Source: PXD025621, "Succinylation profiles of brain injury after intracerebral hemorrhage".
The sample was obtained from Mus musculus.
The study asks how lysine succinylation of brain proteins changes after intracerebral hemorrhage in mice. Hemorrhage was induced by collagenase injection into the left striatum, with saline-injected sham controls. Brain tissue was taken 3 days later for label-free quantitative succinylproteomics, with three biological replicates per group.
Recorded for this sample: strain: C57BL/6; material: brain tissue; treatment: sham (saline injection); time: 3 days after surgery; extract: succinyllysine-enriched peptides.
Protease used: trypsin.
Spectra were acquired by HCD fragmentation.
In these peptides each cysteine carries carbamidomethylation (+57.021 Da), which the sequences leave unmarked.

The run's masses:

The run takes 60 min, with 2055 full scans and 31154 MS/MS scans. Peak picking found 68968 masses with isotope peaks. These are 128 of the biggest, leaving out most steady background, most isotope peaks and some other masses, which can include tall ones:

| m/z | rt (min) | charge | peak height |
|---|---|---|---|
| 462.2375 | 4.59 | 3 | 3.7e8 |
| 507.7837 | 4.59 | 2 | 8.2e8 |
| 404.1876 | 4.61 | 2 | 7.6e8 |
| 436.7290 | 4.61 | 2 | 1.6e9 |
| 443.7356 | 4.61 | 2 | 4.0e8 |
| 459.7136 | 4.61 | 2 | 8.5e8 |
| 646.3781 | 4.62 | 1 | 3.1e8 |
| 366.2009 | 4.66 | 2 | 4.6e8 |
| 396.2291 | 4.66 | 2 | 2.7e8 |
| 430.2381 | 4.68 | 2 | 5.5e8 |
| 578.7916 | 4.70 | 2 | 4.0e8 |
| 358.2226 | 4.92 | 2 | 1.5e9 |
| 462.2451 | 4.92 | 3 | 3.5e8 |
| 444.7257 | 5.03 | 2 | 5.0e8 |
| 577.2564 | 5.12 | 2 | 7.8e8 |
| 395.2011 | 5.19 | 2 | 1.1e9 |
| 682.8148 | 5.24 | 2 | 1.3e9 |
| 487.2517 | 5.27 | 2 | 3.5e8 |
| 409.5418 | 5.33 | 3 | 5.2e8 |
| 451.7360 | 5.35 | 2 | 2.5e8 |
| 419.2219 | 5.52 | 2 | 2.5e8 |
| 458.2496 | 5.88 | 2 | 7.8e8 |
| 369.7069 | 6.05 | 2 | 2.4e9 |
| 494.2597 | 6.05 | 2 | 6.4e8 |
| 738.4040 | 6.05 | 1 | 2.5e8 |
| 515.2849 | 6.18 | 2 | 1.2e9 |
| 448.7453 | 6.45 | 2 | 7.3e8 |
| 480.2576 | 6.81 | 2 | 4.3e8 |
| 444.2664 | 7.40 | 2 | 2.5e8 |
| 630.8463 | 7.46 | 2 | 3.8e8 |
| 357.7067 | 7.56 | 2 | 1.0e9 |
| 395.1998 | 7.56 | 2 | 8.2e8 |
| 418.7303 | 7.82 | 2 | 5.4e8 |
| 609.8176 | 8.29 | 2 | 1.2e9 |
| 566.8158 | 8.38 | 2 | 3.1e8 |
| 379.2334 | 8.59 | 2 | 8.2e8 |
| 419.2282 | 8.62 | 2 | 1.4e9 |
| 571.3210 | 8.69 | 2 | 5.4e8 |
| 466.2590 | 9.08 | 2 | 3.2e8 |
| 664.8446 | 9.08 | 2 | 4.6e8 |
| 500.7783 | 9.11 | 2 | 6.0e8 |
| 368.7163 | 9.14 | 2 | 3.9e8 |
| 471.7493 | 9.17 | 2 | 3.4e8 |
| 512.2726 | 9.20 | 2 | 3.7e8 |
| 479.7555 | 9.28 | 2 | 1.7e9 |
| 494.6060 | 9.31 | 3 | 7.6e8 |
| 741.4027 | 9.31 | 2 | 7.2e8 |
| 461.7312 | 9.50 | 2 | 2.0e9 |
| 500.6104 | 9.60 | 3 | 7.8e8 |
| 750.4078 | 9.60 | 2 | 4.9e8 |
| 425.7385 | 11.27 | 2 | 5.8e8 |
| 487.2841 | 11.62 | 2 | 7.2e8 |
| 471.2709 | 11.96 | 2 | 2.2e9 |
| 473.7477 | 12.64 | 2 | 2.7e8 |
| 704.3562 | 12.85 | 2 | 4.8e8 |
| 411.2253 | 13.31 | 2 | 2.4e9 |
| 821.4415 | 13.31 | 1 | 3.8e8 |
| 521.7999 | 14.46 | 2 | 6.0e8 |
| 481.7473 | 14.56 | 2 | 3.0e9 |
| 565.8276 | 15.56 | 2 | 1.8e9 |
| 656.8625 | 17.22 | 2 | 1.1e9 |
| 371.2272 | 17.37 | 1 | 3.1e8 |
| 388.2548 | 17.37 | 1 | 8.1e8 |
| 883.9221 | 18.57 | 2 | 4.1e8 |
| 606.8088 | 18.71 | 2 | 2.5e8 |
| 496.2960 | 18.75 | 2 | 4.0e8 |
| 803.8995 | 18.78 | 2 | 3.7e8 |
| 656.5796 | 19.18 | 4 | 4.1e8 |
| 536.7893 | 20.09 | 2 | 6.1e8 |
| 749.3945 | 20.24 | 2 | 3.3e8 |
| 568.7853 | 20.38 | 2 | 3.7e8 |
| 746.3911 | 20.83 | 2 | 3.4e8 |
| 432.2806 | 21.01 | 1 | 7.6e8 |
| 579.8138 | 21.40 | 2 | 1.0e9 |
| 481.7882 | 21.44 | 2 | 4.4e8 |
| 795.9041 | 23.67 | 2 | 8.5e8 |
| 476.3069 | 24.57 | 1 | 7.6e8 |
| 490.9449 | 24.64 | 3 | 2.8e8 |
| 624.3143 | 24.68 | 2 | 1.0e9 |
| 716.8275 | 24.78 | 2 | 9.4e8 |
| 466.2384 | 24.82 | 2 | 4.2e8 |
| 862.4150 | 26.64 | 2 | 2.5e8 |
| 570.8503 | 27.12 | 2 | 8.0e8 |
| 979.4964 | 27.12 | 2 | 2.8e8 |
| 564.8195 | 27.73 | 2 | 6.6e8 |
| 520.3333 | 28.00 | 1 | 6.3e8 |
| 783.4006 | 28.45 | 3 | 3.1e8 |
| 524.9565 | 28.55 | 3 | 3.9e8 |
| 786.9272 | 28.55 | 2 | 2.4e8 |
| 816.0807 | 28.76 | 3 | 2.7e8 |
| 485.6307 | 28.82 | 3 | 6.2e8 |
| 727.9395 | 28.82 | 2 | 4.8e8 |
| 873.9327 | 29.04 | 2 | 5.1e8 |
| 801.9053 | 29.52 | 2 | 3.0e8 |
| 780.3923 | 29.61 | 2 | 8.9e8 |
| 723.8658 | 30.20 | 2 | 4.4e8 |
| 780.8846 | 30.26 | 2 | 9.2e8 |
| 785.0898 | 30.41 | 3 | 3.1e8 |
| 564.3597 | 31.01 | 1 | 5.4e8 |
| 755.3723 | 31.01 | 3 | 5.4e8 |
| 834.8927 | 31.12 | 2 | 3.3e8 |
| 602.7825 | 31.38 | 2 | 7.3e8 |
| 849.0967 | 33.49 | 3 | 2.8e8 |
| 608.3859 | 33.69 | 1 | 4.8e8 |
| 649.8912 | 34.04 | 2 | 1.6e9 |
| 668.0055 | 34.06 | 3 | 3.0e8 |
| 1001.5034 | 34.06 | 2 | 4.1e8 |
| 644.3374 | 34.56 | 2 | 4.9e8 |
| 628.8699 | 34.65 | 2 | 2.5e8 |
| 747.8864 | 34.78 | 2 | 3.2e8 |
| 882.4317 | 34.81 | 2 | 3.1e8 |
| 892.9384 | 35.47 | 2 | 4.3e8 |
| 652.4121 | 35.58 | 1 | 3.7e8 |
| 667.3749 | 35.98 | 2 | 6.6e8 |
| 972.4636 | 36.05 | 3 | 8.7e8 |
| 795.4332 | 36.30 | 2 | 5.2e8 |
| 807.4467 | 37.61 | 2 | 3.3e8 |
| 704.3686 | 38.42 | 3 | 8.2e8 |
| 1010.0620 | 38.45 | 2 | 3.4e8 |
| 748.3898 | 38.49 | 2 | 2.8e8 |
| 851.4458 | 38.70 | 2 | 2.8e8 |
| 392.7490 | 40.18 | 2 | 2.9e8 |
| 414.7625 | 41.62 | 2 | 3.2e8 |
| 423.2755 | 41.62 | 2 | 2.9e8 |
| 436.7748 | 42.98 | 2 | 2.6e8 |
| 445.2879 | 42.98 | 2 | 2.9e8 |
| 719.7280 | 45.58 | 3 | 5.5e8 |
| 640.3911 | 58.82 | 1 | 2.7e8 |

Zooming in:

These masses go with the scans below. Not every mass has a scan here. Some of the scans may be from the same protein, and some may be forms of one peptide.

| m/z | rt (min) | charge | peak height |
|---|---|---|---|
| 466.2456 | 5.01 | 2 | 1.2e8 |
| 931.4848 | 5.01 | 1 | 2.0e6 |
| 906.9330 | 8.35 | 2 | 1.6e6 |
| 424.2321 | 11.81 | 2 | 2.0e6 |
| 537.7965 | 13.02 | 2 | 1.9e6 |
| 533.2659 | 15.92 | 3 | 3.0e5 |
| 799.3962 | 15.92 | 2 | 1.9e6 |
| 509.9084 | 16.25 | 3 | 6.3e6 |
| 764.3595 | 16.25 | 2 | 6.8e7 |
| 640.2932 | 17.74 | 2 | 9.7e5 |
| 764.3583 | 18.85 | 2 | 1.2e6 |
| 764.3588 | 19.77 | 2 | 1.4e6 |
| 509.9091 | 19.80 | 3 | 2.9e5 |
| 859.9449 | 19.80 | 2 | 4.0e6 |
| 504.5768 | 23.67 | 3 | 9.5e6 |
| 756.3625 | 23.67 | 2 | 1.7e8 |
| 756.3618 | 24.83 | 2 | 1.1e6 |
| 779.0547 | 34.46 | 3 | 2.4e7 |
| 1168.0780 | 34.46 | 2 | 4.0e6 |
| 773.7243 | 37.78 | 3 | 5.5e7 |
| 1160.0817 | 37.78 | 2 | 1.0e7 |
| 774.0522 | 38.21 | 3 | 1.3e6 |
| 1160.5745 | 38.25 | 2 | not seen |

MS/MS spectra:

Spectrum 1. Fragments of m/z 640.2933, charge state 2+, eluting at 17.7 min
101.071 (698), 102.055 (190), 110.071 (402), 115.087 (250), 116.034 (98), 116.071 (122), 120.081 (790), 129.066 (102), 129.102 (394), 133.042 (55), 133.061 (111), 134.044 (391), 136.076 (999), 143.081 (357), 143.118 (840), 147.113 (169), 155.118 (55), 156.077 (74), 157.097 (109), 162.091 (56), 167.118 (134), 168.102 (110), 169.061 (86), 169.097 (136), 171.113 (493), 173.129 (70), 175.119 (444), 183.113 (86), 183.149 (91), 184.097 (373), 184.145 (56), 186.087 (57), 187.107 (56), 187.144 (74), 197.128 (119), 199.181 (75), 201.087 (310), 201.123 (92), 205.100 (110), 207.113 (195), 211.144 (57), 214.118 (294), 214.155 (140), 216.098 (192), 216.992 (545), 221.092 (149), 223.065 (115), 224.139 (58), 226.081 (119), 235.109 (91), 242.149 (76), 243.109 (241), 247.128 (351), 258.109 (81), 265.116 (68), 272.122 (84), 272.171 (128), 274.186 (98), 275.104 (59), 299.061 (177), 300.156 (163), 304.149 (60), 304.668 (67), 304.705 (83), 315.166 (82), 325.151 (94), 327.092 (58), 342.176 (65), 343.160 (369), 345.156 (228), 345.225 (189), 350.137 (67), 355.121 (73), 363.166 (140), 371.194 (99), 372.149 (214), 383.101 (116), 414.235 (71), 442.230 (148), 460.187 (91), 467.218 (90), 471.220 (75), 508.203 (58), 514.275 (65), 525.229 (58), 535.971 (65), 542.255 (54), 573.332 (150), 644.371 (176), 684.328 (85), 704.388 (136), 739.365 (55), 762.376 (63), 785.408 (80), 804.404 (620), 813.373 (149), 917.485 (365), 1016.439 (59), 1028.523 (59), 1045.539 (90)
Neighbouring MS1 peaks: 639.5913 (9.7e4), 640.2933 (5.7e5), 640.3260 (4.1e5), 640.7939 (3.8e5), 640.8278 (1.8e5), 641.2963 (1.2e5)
Identified fragments:
- imm(Y), 136.076
- imm(Q), 101.071
- y1, 134.044
- b4, 343.160
- b2, 143.081
- y2, 247.128
- b3, 214.118
- a2, 115.087
- internal NQE, 372.149
- imm(E), 102.055
- internal AEV, 300.156
- b8, 813.373
- b5, 442.230
- internal AAEV, 371.194
- y1-H2O, 116.034
- b4-H2O, 325.151
- y4, 467.218
- b7, 684.328
- internal AAE, 272.122
- a4, 315.166
- internal EVNQ, 471.220
- a5, 414.235
- internal EYG, 350.137
- internal VNQ, 342.176
- y3, 304.149
- b10-NH3, 1016.439
Potential peptides:
  AAAEVNQEYGLD - high

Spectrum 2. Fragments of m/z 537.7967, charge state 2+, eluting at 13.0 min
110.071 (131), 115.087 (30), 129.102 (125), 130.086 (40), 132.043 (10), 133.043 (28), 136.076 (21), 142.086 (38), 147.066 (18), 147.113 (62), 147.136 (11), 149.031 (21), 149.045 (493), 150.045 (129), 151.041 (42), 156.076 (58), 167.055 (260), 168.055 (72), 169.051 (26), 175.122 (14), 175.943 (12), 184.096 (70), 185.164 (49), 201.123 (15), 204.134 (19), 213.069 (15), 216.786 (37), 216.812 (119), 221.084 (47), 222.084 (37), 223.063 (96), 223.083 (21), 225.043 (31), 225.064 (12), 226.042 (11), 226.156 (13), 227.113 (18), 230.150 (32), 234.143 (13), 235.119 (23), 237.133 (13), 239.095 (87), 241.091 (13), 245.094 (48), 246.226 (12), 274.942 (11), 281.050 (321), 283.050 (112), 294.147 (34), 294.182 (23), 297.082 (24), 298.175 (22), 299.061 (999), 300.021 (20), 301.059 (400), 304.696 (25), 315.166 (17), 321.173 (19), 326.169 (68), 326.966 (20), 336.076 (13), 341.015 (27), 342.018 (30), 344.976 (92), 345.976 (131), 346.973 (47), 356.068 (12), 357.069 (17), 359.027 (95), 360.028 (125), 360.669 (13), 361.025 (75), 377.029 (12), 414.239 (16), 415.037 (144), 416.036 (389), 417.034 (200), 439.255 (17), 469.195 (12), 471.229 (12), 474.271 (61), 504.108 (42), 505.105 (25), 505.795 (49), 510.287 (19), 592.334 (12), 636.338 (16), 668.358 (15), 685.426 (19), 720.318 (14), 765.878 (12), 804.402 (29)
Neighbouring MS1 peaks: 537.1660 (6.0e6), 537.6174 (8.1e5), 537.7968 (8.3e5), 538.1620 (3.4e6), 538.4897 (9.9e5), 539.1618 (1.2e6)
Identified fragments:
- y1-H2O, 129.102
- b2, 326.169
- y1, 147.113
- parent-CH4SO^2, 505.795
- y1-NH3, 130.086
- y2, 294.147
- y2-CH4SO, 230.150
- a2, 298.175
- y7-CH4SO, 685.426
- b4, 510.287
- b3, 439.255
- y6, 636.338
- b6, 668.358
Potential peptides:
  PK(+100.02)IASAIM(+15.99)K - low

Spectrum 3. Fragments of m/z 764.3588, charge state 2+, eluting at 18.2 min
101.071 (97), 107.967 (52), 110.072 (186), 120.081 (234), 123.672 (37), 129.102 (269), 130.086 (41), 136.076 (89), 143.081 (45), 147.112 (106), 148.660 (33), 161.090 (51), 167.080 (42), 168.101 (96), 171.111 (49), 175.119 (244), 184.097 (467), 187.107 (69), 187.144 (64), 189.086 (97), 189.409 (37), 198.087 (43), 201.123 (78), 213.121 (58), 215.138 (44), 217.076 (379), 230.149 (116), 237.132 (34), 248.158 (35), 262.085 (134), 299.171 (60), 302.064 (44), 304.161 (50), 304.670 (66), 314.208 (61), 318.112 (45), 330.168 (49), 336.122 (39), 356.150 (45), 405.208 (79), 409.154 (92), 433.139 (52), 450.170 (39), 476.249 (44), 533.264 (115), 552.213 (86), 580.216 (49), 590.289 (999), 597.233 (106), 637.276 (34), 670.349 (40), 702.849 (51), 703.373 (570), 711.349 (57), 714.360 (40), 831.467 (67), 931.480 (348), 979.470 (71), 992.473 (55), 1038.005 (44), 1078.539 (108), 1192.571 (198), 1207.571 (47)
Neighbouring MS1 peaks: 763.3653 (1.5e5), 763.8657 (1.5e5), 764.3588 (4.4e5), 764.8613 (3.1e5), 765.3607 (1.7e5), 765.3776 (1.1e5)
Identified fragments:
- y6, 590.289
- y7, 703.373
- y8, 931.480
- y1, 175.119
- imm(F), 120.081
- internal M(+15.99)N, 262.085
- y5, 533.264
- b5, 597.233
- b2, 189.086
- internal M(+15.99)NF, 409.154
- y3, 405.208
- internal IGGA, 299.171
- b4-NH3, 433.139
- a2, 161.090
- y2, 304.161
- internal IG, 171.111
- b3-H2O, 318.112
- y4, 476.249
- b3, 336.122
Potential peptides:
  STM(+15.99)NFK(+100.02)IGGATER - high

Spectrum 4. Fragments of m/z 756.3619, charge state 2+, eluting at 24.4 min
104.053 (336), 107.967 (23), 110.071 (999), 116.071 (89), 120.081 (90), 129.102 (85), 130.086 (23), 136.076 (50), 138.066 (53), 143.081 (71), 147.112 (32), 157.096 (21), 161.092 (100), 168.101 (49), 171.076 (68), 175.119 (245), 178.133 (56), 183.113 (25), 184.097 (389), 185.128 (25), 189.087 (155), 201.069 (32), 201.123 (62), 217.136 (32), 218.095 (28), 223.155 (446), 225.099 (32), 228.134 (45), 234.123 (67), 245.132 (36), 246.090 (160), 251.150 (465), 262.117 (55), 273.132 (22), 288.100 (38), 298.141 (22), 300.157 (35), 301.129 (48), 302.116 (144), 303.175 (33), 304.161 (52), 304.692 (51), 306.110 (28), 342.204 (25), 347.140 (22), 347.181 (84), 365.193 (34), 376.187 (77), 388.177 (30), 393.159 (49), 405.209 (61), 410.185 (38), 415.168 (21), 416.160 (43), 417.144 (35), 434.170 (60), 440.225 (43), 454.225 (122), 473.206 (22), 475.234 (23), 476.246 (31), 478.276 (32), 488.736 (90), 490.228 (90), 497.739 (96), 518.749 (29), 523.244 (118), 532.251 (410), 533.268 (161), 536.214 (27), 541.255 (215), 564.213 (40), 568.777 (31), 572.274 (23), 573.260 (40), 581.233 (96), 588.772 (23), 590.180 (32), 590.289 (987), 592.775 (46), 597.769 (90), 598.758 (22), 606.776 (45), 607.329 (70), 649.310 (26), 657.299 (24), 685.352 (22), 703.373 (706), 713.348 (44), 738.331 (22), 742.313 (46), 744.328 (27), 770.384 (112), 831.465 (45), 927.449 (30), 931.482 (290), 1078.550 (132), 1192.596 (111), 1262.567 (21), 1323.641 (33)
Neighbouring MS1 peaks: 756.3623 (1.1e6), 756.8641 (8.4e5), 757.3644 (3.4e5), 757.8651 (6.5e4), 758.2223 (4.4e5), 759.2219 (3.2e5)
Against scan 3, the neutral mass is about 15.99 Da lighter. The peaks in common include scan 3's y1, y2, y3, y4, y5, y6, y7 and y8. Shifted by that mass: scan 3's b5 to 581.233.
Identified fragments:
- y6, 590.289
- y7, 703.373
- imm(M), 104.053
- y8, 931.482
- y1, 175.119
- y5, 533.268
- internal MN, 246.090
- b2, 189.087
- b3-H2O, 302.116
- y9, 1078.550
- y10, 1192.596
- a2, 161.092
- b5, 581.233
- imm(F), 120.081
- b8^2, 490.228
- internal FK(+100.02), 376.187
- b2-H2O, 171.076
- internal NF-CO, 234.123
- y3, 405.209
- b4, 434.170
- internal NF, 262.117
- y2, 304.161
- internal MNF, 393.159
- internal IGG, 228.134
- b4-H2O, 416.160
- y6-NH3, 573.260
- b5-NH3, 564.213
- b4-NH3, 417.144
- y11, 1323.641
- y4, 476.246
- internal MN-CO, 218.095
- internal K(+100.02)I, 342.204
- y6-H2O, 572.274
- internal TMN, 347.140
Potential peptides:
  STMNFK(+100.02)IGGATER - high

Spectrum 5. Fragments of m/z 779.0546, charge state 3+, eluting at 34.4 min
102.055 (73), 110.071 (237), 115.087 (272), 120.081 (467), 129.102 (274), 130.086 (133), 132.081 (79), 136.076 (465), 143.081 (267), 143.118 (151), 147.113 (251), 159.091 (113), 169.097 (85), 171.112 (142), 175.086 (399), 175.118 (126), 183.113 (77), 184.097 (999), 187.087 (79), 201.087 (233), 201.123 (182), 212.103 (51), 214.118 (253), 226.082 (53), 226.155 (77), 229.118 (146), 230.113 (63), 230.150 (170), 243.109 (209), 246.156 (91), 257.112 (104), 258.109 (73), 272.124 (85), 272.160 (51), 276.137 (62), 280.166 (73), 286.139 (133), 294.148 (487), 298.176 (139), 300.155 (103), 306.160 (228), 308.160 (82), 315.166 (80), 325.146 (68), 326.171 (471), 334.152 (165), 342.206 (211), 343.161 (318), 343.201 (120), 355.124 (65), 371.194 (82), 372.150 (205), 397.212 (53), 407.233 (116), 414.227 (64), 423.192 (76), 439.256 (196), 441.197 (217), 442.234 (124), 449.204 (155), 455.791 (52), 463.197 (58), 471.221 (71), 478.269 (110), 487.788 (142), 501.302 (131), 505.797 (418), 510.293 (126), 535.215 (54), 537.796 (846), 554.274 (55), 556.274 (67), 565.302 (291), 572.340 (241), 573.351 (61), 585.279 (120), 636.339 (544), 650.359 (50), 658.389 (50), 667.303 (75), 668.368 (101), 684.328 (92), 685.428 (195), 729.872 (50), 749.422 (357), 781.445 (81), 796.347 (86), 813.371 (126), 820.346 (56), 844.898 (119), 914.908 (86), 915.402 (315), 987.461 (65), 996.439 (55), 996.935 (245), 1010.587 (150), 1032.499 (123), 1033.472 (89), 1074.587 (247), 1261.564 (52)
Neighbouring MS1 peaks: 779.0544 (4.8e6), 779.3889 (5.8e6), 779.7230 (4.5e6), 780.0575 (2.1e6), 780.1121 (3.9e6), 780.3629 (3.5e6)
Against scan 1, the neutral mass is about 1055.57 Da heavier. The peaks in common include scan 1's b2, b3, b4, b5, b7 and b8.
Identified fragments:
- y9^2, 537.796
- y6, 636.339
- y2, 294.148
- internal LDP, 326.171
- imm(Y), 136.076
- y9-CH4SO^2, 505.797
- y7, 749.422
- b4, 343.161
- y5, 565.302
- y1-H2O, 129.102
- a2, 115.087
- b2, 143.081
- b3, 214.118
- y1, 147.113
- y9, 1074.587
- y6-CH4SO, 572.340
- internal DPK(+100.02), 441.197
- internal NQE, 372.150
- internal PK(+100.02)I, 439.256
- y7-CH4SO, 685.428
- y2-CH4SO, 230.150
- internal YGLD, 449.204
- y9-CH4SO, 1010.587
- internal GLD, 286.139
- y1-NH3, 130.086
- y5-CH4SO, 501.302
- internal PK(+100.02)IA, 510.293
- b8, 813.371
- b5, 442.234
- y3, 407.233
- y4, 478.269
- internal AEV, 300.155
- b7, 684.328
- b8-NH3, 796.347
- internal AAE, 272.124
- internal AAEV, 371.194
- a4, 315.166
- b7-NH3, 667.303
- imm(E), 102.055
- internal EVNQ, 471.221
- b6, 556.274
- internal ASA, 230.113
- y2-H2O, 276.137
- internal NQEY, 535.215
- b12, 1261.564
- internal ASA-H2O, 212.103
- internal IAS, 272.160
Potential peptides:
  AAAEVNQEYGLDPK(+100.02)IASAIM(+15.99)K - high

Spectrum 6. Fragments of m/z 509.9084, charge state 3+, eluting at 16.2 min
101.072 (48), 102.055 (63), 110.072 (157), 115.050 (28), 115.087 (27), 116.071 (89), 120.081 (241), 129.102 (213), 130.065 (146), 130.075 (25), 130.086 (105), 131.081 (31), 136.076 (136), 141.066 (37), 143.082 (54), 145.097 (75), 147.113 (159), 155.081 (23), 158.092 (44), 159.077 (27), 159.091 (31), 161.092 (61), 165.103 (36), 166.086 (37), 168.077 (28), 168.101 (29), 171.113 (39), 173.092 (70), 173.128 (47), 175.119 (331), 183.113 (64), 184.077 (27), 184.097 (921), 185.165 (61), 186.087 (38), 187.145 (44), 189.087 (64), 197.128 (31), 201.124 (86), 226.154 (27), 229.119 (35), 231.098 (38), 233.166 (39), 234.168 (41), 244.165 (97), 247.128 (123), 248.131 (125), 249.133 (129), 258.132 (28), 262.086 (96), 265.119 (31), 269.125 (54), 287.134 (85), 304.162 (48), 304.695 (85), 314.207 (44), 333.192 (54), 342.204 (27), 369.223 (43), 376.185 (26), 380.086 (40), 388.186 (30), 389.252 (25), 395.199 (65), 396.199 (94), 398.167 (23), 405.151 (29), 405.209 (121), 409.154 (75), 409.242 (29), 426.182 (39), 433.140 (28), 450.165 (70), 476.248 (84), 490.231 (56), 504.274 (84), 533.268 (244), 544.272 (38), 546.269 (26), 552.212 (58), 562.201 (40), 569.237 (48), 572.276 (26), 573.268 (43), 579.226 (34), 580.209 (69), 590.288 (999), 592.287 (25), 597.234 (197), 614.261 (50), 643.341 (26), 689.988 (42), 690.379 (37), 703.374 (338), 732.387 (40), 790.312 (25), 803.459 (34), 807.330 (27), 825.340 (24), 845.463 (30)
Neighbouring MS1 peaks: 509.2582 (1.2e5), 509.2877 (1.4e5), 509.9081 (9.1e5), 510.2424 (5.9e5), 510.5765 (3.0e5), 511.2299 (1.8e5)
Same neutral mass as scan 3, in a different charge state, but 2 min earlier. Shared peaks include that scan's b5, y1, y2, y3, y4, y5, y6 and y7.
Identified fragments:
- y6, 590.288
- y7, 703.374
- y1, 175.119
- y5, 533.268
- imm(F), 120.081
- b5, 597.234
- y3, 405.209
- y2-NH3, 287.134
- y4, 476.248
- internal M(+15.99)NF, 409.154
- b4, 450.165
- b5-NH3, 580.209
- b2, 189.087
- imm(E), 102.055
- a2, 161.092
- internal NFK(+100.02), 490.231
- a5, 569.237
- y2, 304.162
- y1-NH3, 158.092
- y6-NH3, 573.268
- internal GGA, 186.087
- b5-H2O, 579.226
- y3-NH3, 388.186
- b4-NH3, 433.140
- y5-H2O^2, 258.132
- b6-H2O, 807.330
- y6-H2O, 572.276
- b6, 825.340
Potential peptides:
  STM(+15.99)NFK(+100.02)IGGATER - high

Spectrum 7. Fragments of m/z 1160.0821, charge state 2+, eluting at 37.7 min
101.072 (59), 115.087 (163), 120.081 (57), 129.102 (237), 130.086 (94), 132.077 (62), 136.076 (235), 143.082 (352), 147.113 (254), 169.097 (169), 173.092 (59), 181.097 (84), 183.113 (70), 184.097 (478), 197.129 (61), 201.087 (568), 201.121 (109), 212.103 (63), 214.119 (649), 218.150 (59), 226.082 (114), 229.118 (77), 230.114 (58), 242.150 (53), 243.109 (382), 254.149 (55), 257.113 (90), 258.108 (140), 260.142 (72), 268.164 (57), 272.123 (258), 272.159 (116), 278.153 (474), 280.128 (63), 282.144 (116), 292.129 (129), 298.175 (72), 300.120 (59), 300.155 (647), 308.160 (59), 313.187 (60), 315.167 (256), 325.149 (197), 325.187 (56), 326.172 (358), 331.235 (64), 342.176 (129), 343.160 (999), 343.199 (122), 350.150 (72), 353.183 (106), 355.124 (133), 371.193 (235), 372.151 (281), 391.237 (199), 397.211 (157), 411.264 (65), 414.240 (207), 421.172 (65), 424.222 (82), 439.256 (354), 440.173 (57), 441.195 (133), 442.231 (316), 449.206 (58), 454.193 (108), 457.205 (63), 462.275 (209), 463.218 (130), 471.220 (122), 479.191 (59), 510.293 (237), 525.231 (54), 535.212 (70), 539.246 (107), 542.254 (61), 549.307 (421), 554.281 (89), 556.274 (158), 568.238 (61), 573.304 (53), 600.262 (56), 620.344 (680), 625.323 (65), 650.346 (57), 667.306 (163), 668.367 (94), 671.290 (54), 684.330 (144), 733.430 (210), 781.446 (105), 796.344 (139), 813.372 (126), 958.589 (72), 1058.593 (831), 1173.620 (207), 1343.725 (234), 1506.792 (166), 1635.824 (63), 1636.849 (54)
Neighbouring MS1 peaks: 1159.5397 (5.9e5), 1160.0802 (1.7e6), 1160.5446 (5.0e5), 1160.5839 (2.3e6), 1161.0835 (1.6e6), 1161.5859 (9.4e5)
Against scan 5, the neutral mass is about 15.99 Da lighter. The peaks in common include scan 5's b2, b3, b4, b5, b6, b7, b8 and y1. Shifted by that mass: scan 5's y2 to 278.153, y3 to 391.237, y4 to 462.275, y5 to 549.307, y6 to 620.344.
Identified fragments:
- b4, 343.160
- y9, 1058.593
- y6, 620.344
- b3, 214.119
- internal AEV, 300.155
- internal AE, 201.087
- y2, 278.153
- y5, 549.307
- internal NQ, 243.109
- internal PK(+100.02), 326.172
- internal PK(+100.02)I, 439.256
- b2, 143.082
- b5, 442.231
- internal NQE, 372.151
- internal AAE, 272.123
- a4, 315.167
- y1, 147.113
- internal PK(+100.02)IA, 510.293
- y1-H2O, 129.102
- internal AAEV, 371.193
- imm(Y), 136.076
- y12, 1343.725
- y7, 733.430
- y4, 462.275
- y10, 1173.620
- y3, 391.237
- b4-H2O, 325.149
- y13, 1506.792
- b7-NH3, 667.306
- a2, 115.087
- b6, 556.274
- b7, 684.330
- internal QE, 258.108
- b8-NH3, 796.344
- internal DPK(+100.02), 441.195
- internal EYGL, 463.218
- internal VNQ, 342.176
- b8, 813.372
- internal EVNQ, 471.220
- internal IASA, 343.199
- internal AEV-H2O, 282.144
- internal IAS, 272.159
- b6-NH3, 539.246
- y1-NH3, 130.086
- internal LDPK(+100.02), 554.281
- b5-H2O, 424.222
- internal EV, 229.118
- y2-H2O, 260.142
- internal PK(+100.02)-CO, 298.175
- internal NQEY, 535.212
- internal QEY, 421.172
- internal ASA-H2O, 212.103
- y14, 1635.824
- internal AE-CO, 173.092
- imm(Q), 101.072
- internal YGLD, 449.206
- internal ASA, 230.114
- internal IAS-H2O, 254.149
Potential peptides:
  AAAEVNQEYGLDPK(+100.02)IASAIMK - high

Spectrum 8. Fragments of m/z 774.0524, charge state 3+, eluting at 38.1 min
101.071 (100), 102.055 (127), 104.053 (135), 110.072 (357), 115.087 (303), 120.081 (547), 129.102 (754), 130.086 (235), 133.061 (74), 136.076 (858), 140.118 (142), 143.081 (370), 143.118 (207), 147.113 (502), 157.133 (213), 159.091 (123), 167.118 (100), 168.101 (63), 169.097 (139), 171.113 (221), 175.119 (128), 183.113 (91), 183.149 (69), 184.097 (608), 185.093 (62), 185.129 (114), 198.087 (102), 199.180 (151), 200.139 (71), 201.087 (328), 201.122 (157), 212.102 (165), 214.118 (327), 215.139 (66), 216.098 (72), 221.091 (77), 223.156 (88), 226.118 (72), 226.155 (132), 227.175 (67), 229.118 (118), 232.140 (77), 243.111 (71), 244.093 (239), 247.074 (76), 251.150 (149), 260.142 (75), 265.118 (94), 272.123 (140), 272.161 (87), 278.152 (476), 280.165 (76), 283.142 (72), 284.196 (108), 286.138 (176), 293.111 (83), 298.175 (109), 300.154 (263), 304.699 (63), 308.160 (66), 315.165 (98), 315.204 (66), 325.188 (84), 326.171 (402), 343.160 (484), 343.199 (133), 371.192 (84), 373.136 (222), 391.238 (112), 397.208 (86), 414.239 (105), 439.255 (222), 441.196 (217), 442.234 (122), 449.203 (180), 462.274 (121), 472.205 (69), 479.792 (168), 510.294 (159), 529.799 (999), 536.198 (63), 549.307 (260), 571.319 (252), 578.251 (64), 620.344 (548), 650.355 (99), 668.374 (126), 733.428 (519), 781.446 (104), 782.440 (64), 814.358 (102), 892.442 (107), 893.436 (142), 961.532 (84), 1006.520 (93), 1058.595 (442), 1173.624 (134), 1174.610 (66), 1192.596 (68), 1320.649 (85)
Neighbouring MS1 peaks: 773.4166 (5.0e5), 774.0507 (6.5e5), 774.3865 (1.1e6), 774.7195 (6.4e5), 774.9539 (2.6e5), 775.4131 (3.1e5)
Against scan 7, this peptide measures about 0.99 Da heavier. The peaks in common include scan 7's y2, y3, y4, y5, y6, y7, y9 and y10. Shifted by that mass: scan 7's b8 to 814.358.
Identified fragments:
- y9^2, 529.799
- imm(Y), 136.076
- y1-H2O, 129.102
- y6, 620.344
- y7, 733.428
- y1, 147.113
- b4, 343.160
- y2, 278.152
- y9, 1058.595
- internal LDP, 326.171
- b2, 143.081
- b3, 214.118
- a2, 115.087
- internal AEV, 300.154
- y5, 549.307
- y1-NH3, 130.086
- internal N(+0.98)QE, 373.136
- internal PK(+100.02)I, 439.255
- internal DPK(+100.02), 441.196
- internal YGLD, 449.203
- internal GLD, 286.138
- internal PK(+100.02)IA, 510.294
- internal AAE, 272.123
- imm(M), 104.053
- y10, 1173.624
- internal IASA, 343.199
- imm(E), 102.055
- b5, 442.234
- y4, 462.274
- y3, 391.238
- b8, 814.358
- imm(Q), 101.071
- a4, 315.165
- internal IAS, 272.161
- y8, 961.532
- internal AAEV, 371.192
- y2-H2O, 260.142
- internal EVN(+0.98)Q, 472.205
- internal N(+0.98)QEY, 536.198
Potential peptides:
  AAAEVN(+0.98)QEYGLDPK(+100.02)IASAIMK - medium
  AAAEVNQ(+0.98)EYGLDPK(+100.02)IASAIMK - very low

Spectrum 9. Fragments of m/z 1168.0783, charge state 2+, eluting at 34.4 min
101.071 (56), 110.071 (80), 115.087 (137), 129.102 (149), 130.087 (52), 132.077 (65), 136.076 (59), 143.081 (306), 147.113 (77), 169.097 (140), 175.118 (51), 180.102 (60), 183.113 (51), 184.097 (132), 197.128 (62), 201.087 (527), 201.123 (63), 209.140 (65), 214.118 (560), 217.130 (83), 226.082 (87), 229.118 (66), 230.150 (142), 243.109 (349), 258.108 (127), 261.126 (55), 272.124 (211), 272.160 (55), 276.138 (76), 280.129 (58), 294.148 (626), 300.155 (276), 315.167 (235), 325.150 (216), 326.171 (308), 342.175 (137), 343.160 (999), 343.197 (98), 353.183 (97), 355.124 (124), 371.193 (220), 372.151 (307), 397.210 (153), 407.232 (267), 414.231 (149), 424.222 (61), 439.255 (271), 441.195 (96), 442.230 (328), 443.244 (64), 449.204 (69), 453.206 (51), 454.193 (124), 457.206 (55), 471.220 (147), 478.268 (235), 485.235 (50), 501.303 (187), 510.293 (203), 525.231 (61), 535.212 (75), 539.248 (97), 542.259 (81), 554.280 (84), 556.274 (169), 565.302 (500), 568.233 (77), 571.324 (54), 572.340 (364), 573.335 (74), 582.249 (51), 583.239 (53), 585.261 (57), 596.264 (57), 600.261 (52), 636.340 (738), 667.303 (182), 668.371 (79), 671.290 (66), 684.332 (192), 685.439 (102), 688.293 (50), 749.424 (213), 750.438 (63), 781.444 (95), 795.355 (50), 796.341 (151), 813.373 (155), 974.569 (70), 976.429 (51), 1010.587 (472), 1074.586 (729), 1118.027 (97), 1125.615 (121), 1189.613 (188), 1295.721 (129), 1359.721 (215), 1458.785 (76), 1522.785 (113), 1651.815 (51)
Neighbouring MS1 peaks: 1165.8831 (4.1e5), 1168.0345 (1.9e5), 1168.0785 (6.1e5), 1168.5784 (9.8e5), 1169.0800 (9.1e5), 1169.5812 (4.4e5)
Same neutral mass as scan 5, in a different charge state and at about the same time. Shared peaks include scan 5's y1, y2, y3, y4, y5, y6, y7 and y9.
Identified fragments:
- b4, 343.160
- y6, 636.340
- y9, 1074.586
- y2, 294.148
- b3, 214.118
- internal AE, 201.087
- y5, 565.302
- y9-CH4SO, 1010.587
- y6-CH4SO, 572.340
- internal NQ, 243.109
- b5, 442.230
- internal PK(+100.02), 326.171
- internal NQE, 372.151
- b2, 143.081
- internal AEV, 300.155
- internal PK(+100.02)I, 439.255
- y3, 407.232
- a4, 315.167
- y4, 478.268
- internal AAEV, 371.193
- b4-H2O, 325.150
- y12, 1359.721
- y7, 749.424
- internal AAE, 272.124
- internal PK(+100.02)IA, 510.293
- b7, 684.332
- y10, 1189.613
- y5-CH4SO, 501.303
- b7-NH3, 667.303
- b6, 556.274
- b8, 813.373
- b8-NH3, 796.341
- y1-H2O, 129.102
- a5, 414.231
- internal EVNQ, 471.220
- y2-CH4SO, 230.150
- a2, 115.087
- internal VNQ, 342.175
- y12-CH4SO, 1295.721
- internal QE, 258.108
- y10-CH4SO, 1125.615
- y13, 1522.785
- internal IASA, 343.197
- b6-NH3, 539.248
- internal DPK(+100.02), 441.195
- internal LDPK(+100.02), 554.280
- y1, 147.113
- y13-CH4SO, 1458.785
- y2-H2O, 276.138
- internal NQEY, 535.212
- internal YGLD, 449.204
- internal EV, 229.118
- internal EV-CO, 201.123
- b5-H2O, 424.222
- imm(Y), 136.076
- imm(Q), 101.071
- internal IAS, 272.160
- internal IM(+15.99), 261.126
- y1-NH3, 130.087
- y14, 1651.815
- b9, 976.429
- b8-H2O, 795.355
Potential peptides:
  AAAEVNQEYGLDPK(+100.02)IASAIM(+15.99)K - high

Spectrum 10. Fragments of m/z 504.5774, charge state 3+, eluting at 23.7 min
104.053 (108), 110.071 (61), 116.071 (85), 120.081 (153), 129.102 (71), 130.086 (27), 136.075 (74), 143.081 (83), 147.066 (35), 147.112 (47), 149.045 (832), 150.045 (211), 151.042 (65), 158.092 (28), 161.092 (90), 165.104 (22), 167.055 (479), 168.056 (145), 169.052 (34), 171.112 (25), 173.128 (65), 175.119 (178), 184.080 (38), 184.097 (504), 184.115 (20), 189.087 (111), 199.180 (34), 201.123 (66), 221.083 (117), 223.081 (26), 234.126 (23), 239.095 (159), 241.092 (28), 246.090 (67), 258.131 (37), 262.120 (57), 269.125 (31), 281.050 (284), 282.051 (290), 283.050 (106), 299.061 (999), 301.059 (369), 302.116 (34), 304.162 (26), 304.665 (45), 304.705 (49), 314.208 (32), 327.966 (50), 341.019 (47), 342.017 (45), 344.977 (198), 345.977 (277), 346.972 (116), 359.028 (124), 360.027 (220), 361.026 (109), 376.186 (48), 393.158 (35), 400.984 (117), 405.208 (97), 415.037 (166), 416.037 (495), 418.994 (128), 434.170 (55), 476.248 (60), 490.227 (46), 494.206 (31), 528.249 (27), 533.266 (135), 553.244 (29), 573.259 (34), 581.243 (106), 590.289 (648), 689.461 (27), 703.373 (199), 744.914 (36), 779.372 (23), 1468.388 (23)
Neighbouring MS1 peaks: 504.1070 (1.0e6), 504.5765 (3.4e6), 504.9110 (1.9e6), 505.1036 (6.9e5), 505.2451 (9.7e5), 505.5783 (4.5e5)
The same neutral mass as scan 4, in a different charge state. Recurring here: that scan's b8^2, y1, y2, y3, y4, y5, y6 and y7.
Identified fragments:
- y6, 590.289
- y7, 703.373
- y1, 175.119
- imm(F), 120.081
- y5, 533.266
- b2, 189.087
- imm(M), 104.053
- b5, 581.243
- y3, 405.208
- a2, 161.092
- y4, 476.248
- b4, 434.170
- b8^2, 490.227
- y5-H2O^2, 258.131
- internal MNF, 393.158
- y6-NH3, 573.259
- b3-H2O, 302.116
- internal TMNF, 494.206
- a5, 553.244
- y1-NH3, 158.092
- y2, 304.162
Potential peptides:
  STMNFK(+100.02)IGGATER - high

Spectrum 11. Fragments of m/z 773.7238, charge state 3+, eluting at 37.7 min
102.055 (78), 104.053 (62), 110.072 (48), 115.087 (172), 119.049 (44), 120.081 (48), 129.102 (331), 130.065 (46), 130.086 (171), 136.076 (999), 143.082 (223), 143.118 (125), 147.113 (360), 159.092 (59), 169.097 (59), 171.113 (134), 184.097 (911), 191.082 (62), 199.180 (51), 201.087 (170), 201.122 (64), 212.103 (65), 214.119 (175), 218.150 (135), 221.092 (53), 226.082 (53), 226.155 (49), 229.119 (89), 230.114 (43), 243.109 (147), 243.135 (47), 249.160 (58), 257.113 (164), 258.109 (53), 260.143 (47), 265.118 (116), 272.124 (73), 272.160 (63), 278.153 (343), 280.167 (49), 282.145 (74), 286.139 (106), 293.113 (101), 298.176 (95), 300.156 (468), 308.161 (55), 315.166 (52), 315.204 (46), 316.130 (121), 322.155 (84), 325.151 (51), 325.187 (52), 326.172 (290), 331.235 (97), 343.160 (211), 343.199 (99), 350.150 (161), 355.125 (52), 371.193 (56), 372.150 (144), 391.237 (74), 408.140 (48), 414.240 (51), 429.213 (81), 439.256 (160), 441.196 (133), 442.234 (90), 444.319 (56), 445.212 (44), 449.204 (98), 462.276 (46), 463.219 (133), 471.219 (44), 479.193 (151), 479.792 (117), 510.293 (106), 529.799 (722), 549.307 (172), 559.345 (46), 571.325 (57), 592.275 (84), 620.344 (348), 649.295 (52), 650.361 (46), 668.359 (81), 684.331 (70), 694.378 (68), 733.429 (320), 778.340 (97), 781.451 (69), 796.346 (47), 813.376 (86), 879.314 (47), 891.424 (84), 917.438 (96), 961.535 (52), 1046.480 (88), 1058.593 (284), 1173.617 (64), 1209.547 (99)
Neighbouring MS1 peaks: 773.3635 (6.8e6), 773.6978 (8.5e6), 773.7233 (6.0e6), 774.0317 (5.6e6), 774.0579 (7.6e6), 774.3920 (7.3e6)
The same neutral mass as scan 7, in a different charge state and at about the same time. The peaks in common include scan 7's y2, y3, y4, y5, y6, y7, y9 and y10.
Identified fragments:
- imm(Y), 136.076
- y9^2, 529.799
- internal AEV, 300.156
- y1, 147.113
- y6, 620.344
- y2, 278.153
- y1-H2O, 129.102
- y7, 733.429
- internal LDP, 326.172
- y9, 1058.593
- b2, 143.082
- b4, 343.160
- b3, 214.119
- y5, 549.307
- a2, 115.087
- y1-NH3, 130.086
- internal PK(+100.02)I, 439.256
- internal NQE, 372.150
- internal DPK(+100.02), 441.196
- internal EYGL, 463.219
- internal GLD, 286.139
- internal PK(+100.02)IA, 510.293
- internal IASA, 343.199
- internal YGLD, 449.204
- b5, 442.234
- b8, 813.376
- internal PK(+100.02)IASA, 668.359
- imm(E), 102.055
- internal AEV-H2O, 282.145
- y3, 391.237
- internal AAE, 272.124
- b7, 684.331
- internal ASA-H2O, 212.103
- y10, 1173.617
- internal IAS, 272.160
- imm(M), 104.053
- internal AAEV, 371.193
- a4, 315.166
- y8, 961.535
- b4-H2O, 325.151
- y2-H2O, 260.143
- b8-NH3, 796.346
- y4, 462.276
- internal EVNQ, 471.219
- internal ASA, 230.114
Potential peptides:
  AAAEVNQEYGLDPK(+100.02)IASAIMK - high

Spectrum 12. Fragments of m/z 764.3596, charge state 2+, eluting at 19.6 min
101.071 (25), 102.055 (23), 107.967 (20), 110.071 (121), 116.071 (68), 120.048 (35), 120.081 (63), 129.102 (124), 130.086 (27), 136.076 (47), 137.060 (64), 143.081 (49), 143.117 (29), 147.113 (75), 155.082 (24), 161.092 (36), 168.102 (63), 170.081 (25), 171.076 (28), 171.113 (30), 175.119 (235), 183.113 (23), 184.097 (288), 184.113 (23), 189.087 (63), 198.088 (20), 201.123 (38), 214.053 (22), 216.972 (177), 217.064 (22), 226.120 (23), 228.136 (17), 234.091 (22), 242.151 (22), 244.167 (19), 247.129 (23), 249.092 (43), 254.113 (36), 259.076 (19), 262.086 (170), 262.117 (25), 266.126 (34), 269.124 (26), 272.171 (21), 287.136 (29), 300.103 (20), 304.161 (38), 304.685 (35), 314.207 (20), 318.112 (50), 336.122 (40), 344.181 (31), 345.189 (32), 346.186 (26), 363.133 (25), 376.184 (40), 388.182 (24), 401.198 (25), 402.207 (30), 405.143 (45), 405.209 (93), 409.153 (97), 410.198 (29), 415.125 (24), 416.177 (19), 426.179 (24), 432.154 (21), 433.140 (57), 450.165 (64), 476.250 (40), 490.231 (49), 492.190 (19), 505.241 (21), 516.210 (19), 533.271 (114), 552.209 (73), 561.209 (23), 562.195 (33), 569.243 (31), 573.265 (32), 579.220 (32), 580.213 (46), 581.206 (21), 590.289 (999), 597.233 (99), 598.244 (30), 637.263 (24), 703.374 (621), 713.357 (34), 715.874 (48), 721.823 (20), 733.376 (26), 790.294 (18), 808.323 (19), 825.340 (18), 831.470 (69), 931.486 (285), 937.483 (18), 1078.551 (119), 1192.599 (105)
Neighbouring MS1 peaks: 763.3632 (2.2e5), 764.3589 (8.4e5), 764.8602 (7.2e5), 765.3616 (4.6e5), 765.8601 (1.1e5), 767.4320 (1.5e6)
The same neutral mass as scan 6, at another charge, but 3 min later. Shared peaks include that scan's b6, y1, y2, y3, y4, y5, y6 and y7.
Identified fragments:
- y6, 590.289
- y7, 703.374
- y8, 931.486
- y1, 175.119
- internal M(+15.99)N, 262.086
- y9, 1078.551
- y5, 533.271
- y10, 1192.599
- b5, 597.233
- internal M(+15.99)NF, 409.153
- y3, 405.209
- b4, 450.165
- imm(F), 120.081
- b2, 189.087
- b4-NH3, 433.140
- b3-H2O, 318.112
- internal NFK(+100.02), 490.231
- b5-NH3, 580.213
- internal TM(+15.99), 249.092
- internal FK(+100.02), 376.184
- b3, 336.122
- y4, 476.250
- y2, 304.161
- a2, 161.092
- b5-H2O, 579.220
- y6-NH3, 573.265
- a5, 569.243
- internal IG, 171.113
- y2-NH3, 287.136
- internal IG-CO, 143.117
- b2-H2O, 171.076
- internal TM(+15.99)N, 363.133
- internal NF, 262.117
- y3-NH3, 388.182
- internal M(+15.99)NFK(+100.02), 637.263
- imm(E), 102.055
- internal M(+15.99)N-CO, 234.091
- b4-H2O, 432.154
- b6-NH3, 808.323
- b6, 825.340
- internal IGG, 228.136
Potential peptides:
  STM(+15.99)NFK(+100.02)IGGATER - high

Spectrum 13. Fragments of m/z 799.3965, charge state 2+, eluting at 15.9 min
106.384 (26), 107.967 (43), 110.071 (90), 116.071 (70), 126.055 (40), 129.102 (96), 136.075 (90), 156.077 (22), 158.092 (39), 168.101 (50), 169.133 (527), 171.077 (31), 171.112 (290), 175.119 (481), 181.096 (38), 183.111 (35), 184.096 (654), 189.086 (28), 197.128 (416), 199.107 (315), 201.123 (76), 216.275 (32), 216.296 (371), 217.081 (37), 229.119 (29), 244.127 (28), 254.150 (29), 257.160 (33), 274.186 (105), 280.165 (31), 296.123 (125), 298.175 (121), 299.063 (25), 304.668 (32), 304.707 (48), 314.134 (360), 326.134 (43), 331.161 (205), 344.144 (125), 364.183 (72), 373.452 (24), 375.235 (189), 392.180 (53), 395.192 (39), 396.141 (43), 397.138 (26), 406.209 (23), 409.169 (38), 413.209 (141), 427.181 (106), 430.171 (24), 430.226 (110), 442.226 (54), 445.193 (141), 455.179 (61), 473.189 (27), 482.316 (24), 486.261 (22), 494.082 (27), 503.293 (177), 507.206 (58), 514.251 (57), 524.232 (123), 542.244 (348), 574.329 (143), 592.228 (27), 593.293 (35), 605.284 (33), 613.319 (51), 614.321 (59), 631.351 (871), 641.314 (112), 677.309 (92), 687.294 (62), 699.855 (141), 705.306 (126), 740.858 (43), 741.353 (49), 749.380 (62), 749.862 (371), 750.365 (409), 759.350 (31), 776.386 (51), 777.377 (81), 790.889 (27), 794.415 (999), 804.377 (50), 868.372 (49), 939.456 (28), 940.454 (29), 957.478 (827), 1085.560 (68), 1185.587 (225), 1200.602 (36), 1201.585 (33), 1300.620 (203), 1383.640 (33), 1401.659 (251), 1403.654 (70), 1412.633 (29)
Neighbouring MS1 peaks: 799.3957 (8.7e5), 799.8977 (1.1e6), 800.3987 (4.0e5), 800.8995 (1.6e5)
Identified fragments:
- y7, 794.415
- y6, 631.351
- y8, 957.478
- a2, 169.133
- y1, 175.119
- b2, 197.128
- y12^2+i, 750.365
- y12^2, 749.862
- internal PTD, 314.134
- internal PTDK(+100.02), 542.244
- internal PT, 199.107
- internal PT-CO, 171.112
- y11, 1401.659
- y9, 1185.587
- y10, 1300.620
- y3, 375.235
- y4, 503.293
- y5, 574.329
- internal TDK(+100.02), 445.193
- internal PTDK(+100.02)Y, 705.306
- internal PTD-H2O, 296.123
- internal DK(+100.02), 344.144
- b3, 298.175
- b5, 641.314
- internal TDK(+100.02)-H2O, 427.181
- y2, 274.186
- imm(Y), 136.075
- internal TV, 201.123
- internal K(+100.02)Y-CO, 364.183
- y6-NH3, 614.321
- internal DK(+100.02)Y, 507.206
- internal K(+100.02)Y, 392.180
- a6, 776.386
- a5, 613.319
- b6, 804.377
- y12-NH3^2, 741.353
- internal PTDK(+100.02)YY, 868.372
- y12-H2O^2, 740.858
- y1-NH3, 158.092
- b4-H2O, 395.192
- internal PT-H2O, 181.096
- internal TD, 217.081
- y9^2, 593.293
- internal TV-H2O, 183.111
- y2-NH3, 257.160
- y11-H2O, 1383.640
- b3-H2O, 280.165
- y8-NH3, 940.454
- internal TD-CO, 189.086
- parent-NH3^2, 790.889
- y4-NH3, 486.261
Potential peptides:
  VPTDK(+100.02)YYGAQTVR - high

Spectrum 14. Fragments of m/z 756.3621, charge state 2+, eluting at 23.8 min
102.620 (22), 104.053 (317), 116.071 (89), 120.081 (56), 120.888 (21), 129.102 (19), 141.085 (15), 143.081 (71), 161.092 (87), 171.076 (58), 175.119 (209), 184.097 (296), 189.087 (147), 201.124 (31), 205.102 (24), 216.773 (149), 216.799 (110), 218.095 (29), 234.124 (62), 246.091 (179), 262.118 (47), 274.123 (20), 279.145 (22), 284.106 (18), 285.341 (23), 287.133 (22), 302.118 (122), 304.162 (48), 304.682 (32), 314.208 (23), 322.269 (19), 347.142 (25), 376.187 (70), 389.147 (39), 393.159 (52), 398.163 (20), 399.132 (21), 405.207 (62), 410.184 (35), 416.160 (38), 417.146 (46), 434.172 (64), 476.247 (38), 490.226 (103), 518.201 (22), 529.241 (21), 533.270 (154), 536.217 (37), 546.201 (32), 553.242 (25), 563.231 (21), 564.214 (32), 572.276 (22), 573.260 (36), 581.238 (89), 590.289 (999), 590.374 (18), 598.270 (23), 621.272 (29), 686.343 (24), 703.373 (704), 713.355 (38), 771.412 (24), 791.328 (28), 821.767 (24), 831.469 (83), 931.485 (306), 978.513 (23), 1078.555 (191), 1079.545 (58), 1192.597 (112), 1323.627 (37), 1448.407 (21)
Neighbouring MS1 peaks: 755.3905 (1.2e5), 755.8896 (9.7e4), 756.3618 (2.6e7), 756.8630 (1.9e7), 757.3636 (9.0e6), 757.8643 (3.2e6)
The same precursor as scan 4. The peaks in common include scan 4's y4, y5, y6, y7, y8, y9, y10 and y11.
Identified fragments:
- y6, 590.289
- y7, 703.373
- imm(M), 104.053
- y8, 931.485
- y1, 175.119
- y9, 1078.555
- internal MN, 246.091
- y5, 533.270
- b2, 189.087
- b3-H2O, 302.118
- y10, 1192.597
- b5, 581.238
- a2, 161.092
- internal FK(+100.02), 376.187
- b4, 434.172
- y3, 405.207
- internal NF-CO, 234.124
- b2-H2O, 171.076
- imm(F), 120.081
- internal MNF, 393.159
- y2, 304.162
- internal NF, 262.118
- b4-NH3, 417.146
- b4-H2O, 416.160
- y4, 476.247
- y11, 1323.627
- y6-NH3, 573.260
- b5-NH3, 564.214
- internal MN-CO, 218.095
- internal MNFK(+100.02), 621.272
- a5, 553.242
- y7-NH3, 686.343
- y2-NH3, 287.133
- y6-H2O, 572.276
- b5-H2O, 563.231
Potential peptides:
  STMNFK(+100.02)IGGATER - high

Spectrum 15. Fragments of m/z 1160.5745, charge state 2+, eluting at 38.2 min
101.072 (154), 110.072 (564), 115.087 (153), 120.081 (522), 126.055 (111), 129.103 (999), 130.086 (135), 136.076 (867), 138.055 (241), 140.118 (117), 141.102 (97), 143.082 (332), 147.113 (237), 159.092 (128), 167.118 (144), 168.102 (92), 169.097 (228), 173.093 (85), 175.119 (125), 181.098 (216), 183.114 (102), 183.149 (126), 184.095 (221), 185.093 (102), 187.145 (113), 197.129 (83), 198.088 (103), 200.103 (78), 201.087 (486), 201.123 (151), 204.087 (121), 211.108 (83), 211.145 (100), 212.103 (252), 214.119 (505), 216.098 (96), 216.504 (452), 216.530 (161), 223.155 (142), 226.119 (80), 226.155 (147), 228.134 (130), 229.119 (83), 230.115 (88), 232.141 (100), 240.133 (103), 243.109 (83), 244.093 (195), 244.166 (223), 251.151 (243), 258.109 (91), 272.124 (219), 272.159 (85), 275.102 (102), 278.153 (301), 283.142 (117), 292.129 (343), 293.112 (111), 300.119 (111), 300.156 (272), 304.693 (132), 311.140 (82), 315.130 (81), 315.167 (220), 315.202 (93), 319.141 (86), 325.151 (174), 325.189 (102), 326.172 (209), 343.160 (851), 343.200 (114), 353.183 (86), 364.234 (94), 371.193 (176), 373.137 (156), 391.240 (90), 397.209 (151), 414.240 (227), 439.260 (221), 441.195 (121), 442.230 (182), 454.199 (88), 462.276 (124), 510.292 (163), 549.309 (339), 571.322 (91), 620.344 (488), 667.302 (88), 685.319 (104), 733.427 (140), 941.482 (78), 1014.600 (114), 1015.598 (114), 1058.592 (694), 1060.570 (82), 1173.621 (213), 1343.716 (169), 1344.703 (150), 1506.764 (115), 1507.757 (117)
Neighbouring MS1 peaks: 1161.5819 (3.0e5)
Against scan 7, the neutral mass is about 0.98 Da heavier. The peaks in common include scan 7's y3, y4, y5, y6, y7, y9, y10 and y12. Moved by the same mass: scan 7's b7 to 685.319.
Identified fragments:
- y1-H2O, 129.103
- imm(Y), 136.076
- b4, 343.160
- y9, 1058.592
- b3, 214.119
- y6, 620.344
- y5, 549.309
- b2, 143.082
- y2, 278.153
- internal AEV, 300.156
- internal ASA-H2O, 212.103
- y1, 147.113
- a4, 315.167
- internal AAE, 272.124
- y10, 1173.621
- internal LDP, 326.172
- b5, 442.230
- internal AAEV, 371.193
- b4-H2O, 325.151
- y12, 1343.716
- internal PK(+100.02)IA, 510.292
- internal N(+0.98)QE, 373.137
- imm(Q), 101.072
- a2, 115.087
- y7, 733.427
- y1-NH3, 130.086
- y4, 462.276
- internal DPK(+100.02), 441.195
- internal IASA, 343.200
- b7, 685.319
- y3, 391.240
- internal ASA, 230.115
- b7-H2O, 667.302
- internal IAS, 272.159
Potential peptides:
  AAAEVN(+0.98)QEYGLDPK(+100.02)IASAIMK - medium
  AAAEVNQ(+0.98)EYGLDPK(+100.02)IASAIMK - very low

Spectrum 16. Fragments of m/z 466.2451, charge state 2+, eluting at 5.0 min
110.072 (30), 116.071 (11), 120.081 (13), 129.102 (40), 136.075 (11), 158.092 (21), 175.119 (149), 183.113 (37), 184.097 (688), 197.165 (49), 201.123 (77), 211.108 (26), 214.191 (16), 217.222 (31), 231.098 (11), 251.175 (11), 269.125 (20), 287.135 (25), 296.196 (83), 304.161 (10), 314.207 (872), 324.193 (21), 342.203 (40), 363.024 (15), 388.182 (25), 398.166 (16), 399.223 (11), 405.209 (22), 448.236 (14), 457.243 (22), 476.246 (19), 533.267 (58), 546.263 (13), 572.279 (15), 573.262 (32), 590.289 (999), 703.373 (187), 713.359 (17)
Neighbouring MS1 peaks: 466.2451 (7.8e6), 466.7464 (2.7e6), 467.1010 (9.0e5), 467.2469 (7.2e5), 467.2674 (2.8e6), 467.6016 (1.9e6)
Relative to scan 4, this peptide measures about 580.23 Da lighter. The peaks in common include that scan's y1, y2, y3, y4, y5, y6 and y7.
Identified fragments:
- y6, 590.289
- a2, 314.207
- y7, 703.373
- y1, 175.119
- a1, 201.123
- y5, 533.267
- b2, 342.203
- y6-NH3, 573.262
- y2-NH3, 287.135
- y3-NH3, 388.182
- y3, 405.209
- parent-H2O^2, 457.243
- y1-NH3, 158.092
- b2-H2O, 324.193
- y4, 476.246
- y6-H2O, 572.279
- internal TE, 231.098
- b3, 399.223
- y2, 304.161
Potential peptides:
  K(+100.02)IGGATER - fairly high

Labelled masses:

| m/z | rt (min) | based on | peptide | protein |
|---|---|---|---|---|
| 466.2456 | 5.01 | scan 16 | K(+100.02)IGGATER | Fh |
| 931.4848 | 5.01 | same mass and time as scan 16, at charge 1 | K(+100.02)IGGATER | Fh |
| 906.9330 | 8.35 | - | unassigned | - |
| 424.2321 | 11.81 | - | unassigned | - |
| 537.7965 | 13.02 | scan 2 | PK(+100.02)IASAIM(+15.99)K (only a guess) | Fh, if the peptide is right |
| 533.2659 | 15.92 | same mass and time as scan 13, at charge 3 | VPTDK(+100.02)YYGAQTVR | Fh |
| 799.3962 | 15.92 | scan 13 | VPTDK(+100.02)YYGAQTVR | Fh |
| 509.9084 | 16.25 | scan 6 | STM(+15.99)NFK(+100.02)IGGATER | Fh |
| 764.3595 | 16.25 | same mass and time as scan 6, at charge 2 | STM(+15.99)NFK(+100.02)IGGATER | Fh |
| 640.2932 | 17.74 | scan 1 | AAAEVNQEYGLD | Fh |
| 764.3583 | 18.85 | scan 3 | STM(+15.99)NFK(+100.02)IGGATER | Fh |
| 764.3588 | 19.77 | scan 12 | STM(+15.99)NFK(+100.02)IGGATER | Fh |
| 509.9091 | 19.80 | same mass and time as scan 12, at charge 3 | STM(+15.99)NFK(+100.02)IGGATER | Fh |
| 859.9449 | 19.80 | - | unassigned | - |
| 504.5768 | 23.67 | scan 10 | STMNFK(+100.02)IGGATER | Fh |
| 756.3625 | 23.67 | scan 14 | STMNFK(+100.02)IGGATER | Fh |
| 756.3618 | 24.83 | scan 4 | STMNFK(+100.02)IGGATER | Fh |
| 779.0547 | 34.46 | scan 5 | AAAEVNQEYGLDPK(+100.02)IASAIM(+15.99)K | Fh |
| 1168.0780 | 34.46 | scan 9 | AAAEVNQEYGLDPK(+100.02)IASAIM(+15.99)K | Fh |
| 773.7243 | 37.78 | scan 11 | AAAEVNQEYGLDPK(+100.02)IASAIMK | Fh |
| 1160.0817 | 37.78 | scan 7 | AAAEVNQEYGLDPK(+100.02)IASAIMK | Fh |
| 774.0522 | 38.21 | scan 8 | AAAEVN(+0.98)QEYGLDPK(+100.02)IASAIMK (uncertain) | Fh |
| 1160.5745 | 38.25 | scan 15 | AAAEVN(+0.98)QEYGLDPK(+100.02)IASAIMK (uncertain) | Fh |

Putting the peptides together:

- Scans 1, 3, 4, 5, 6, 7, 8, 9, 10, 11, 12, 13, 14, 15 and 16: 5 peptides of Fumarate hydratase, mitochondrial (Fh, P97807). These scans cover residues 59-84 and 99-119 of its 507 residues. Scan 2 may belong here too.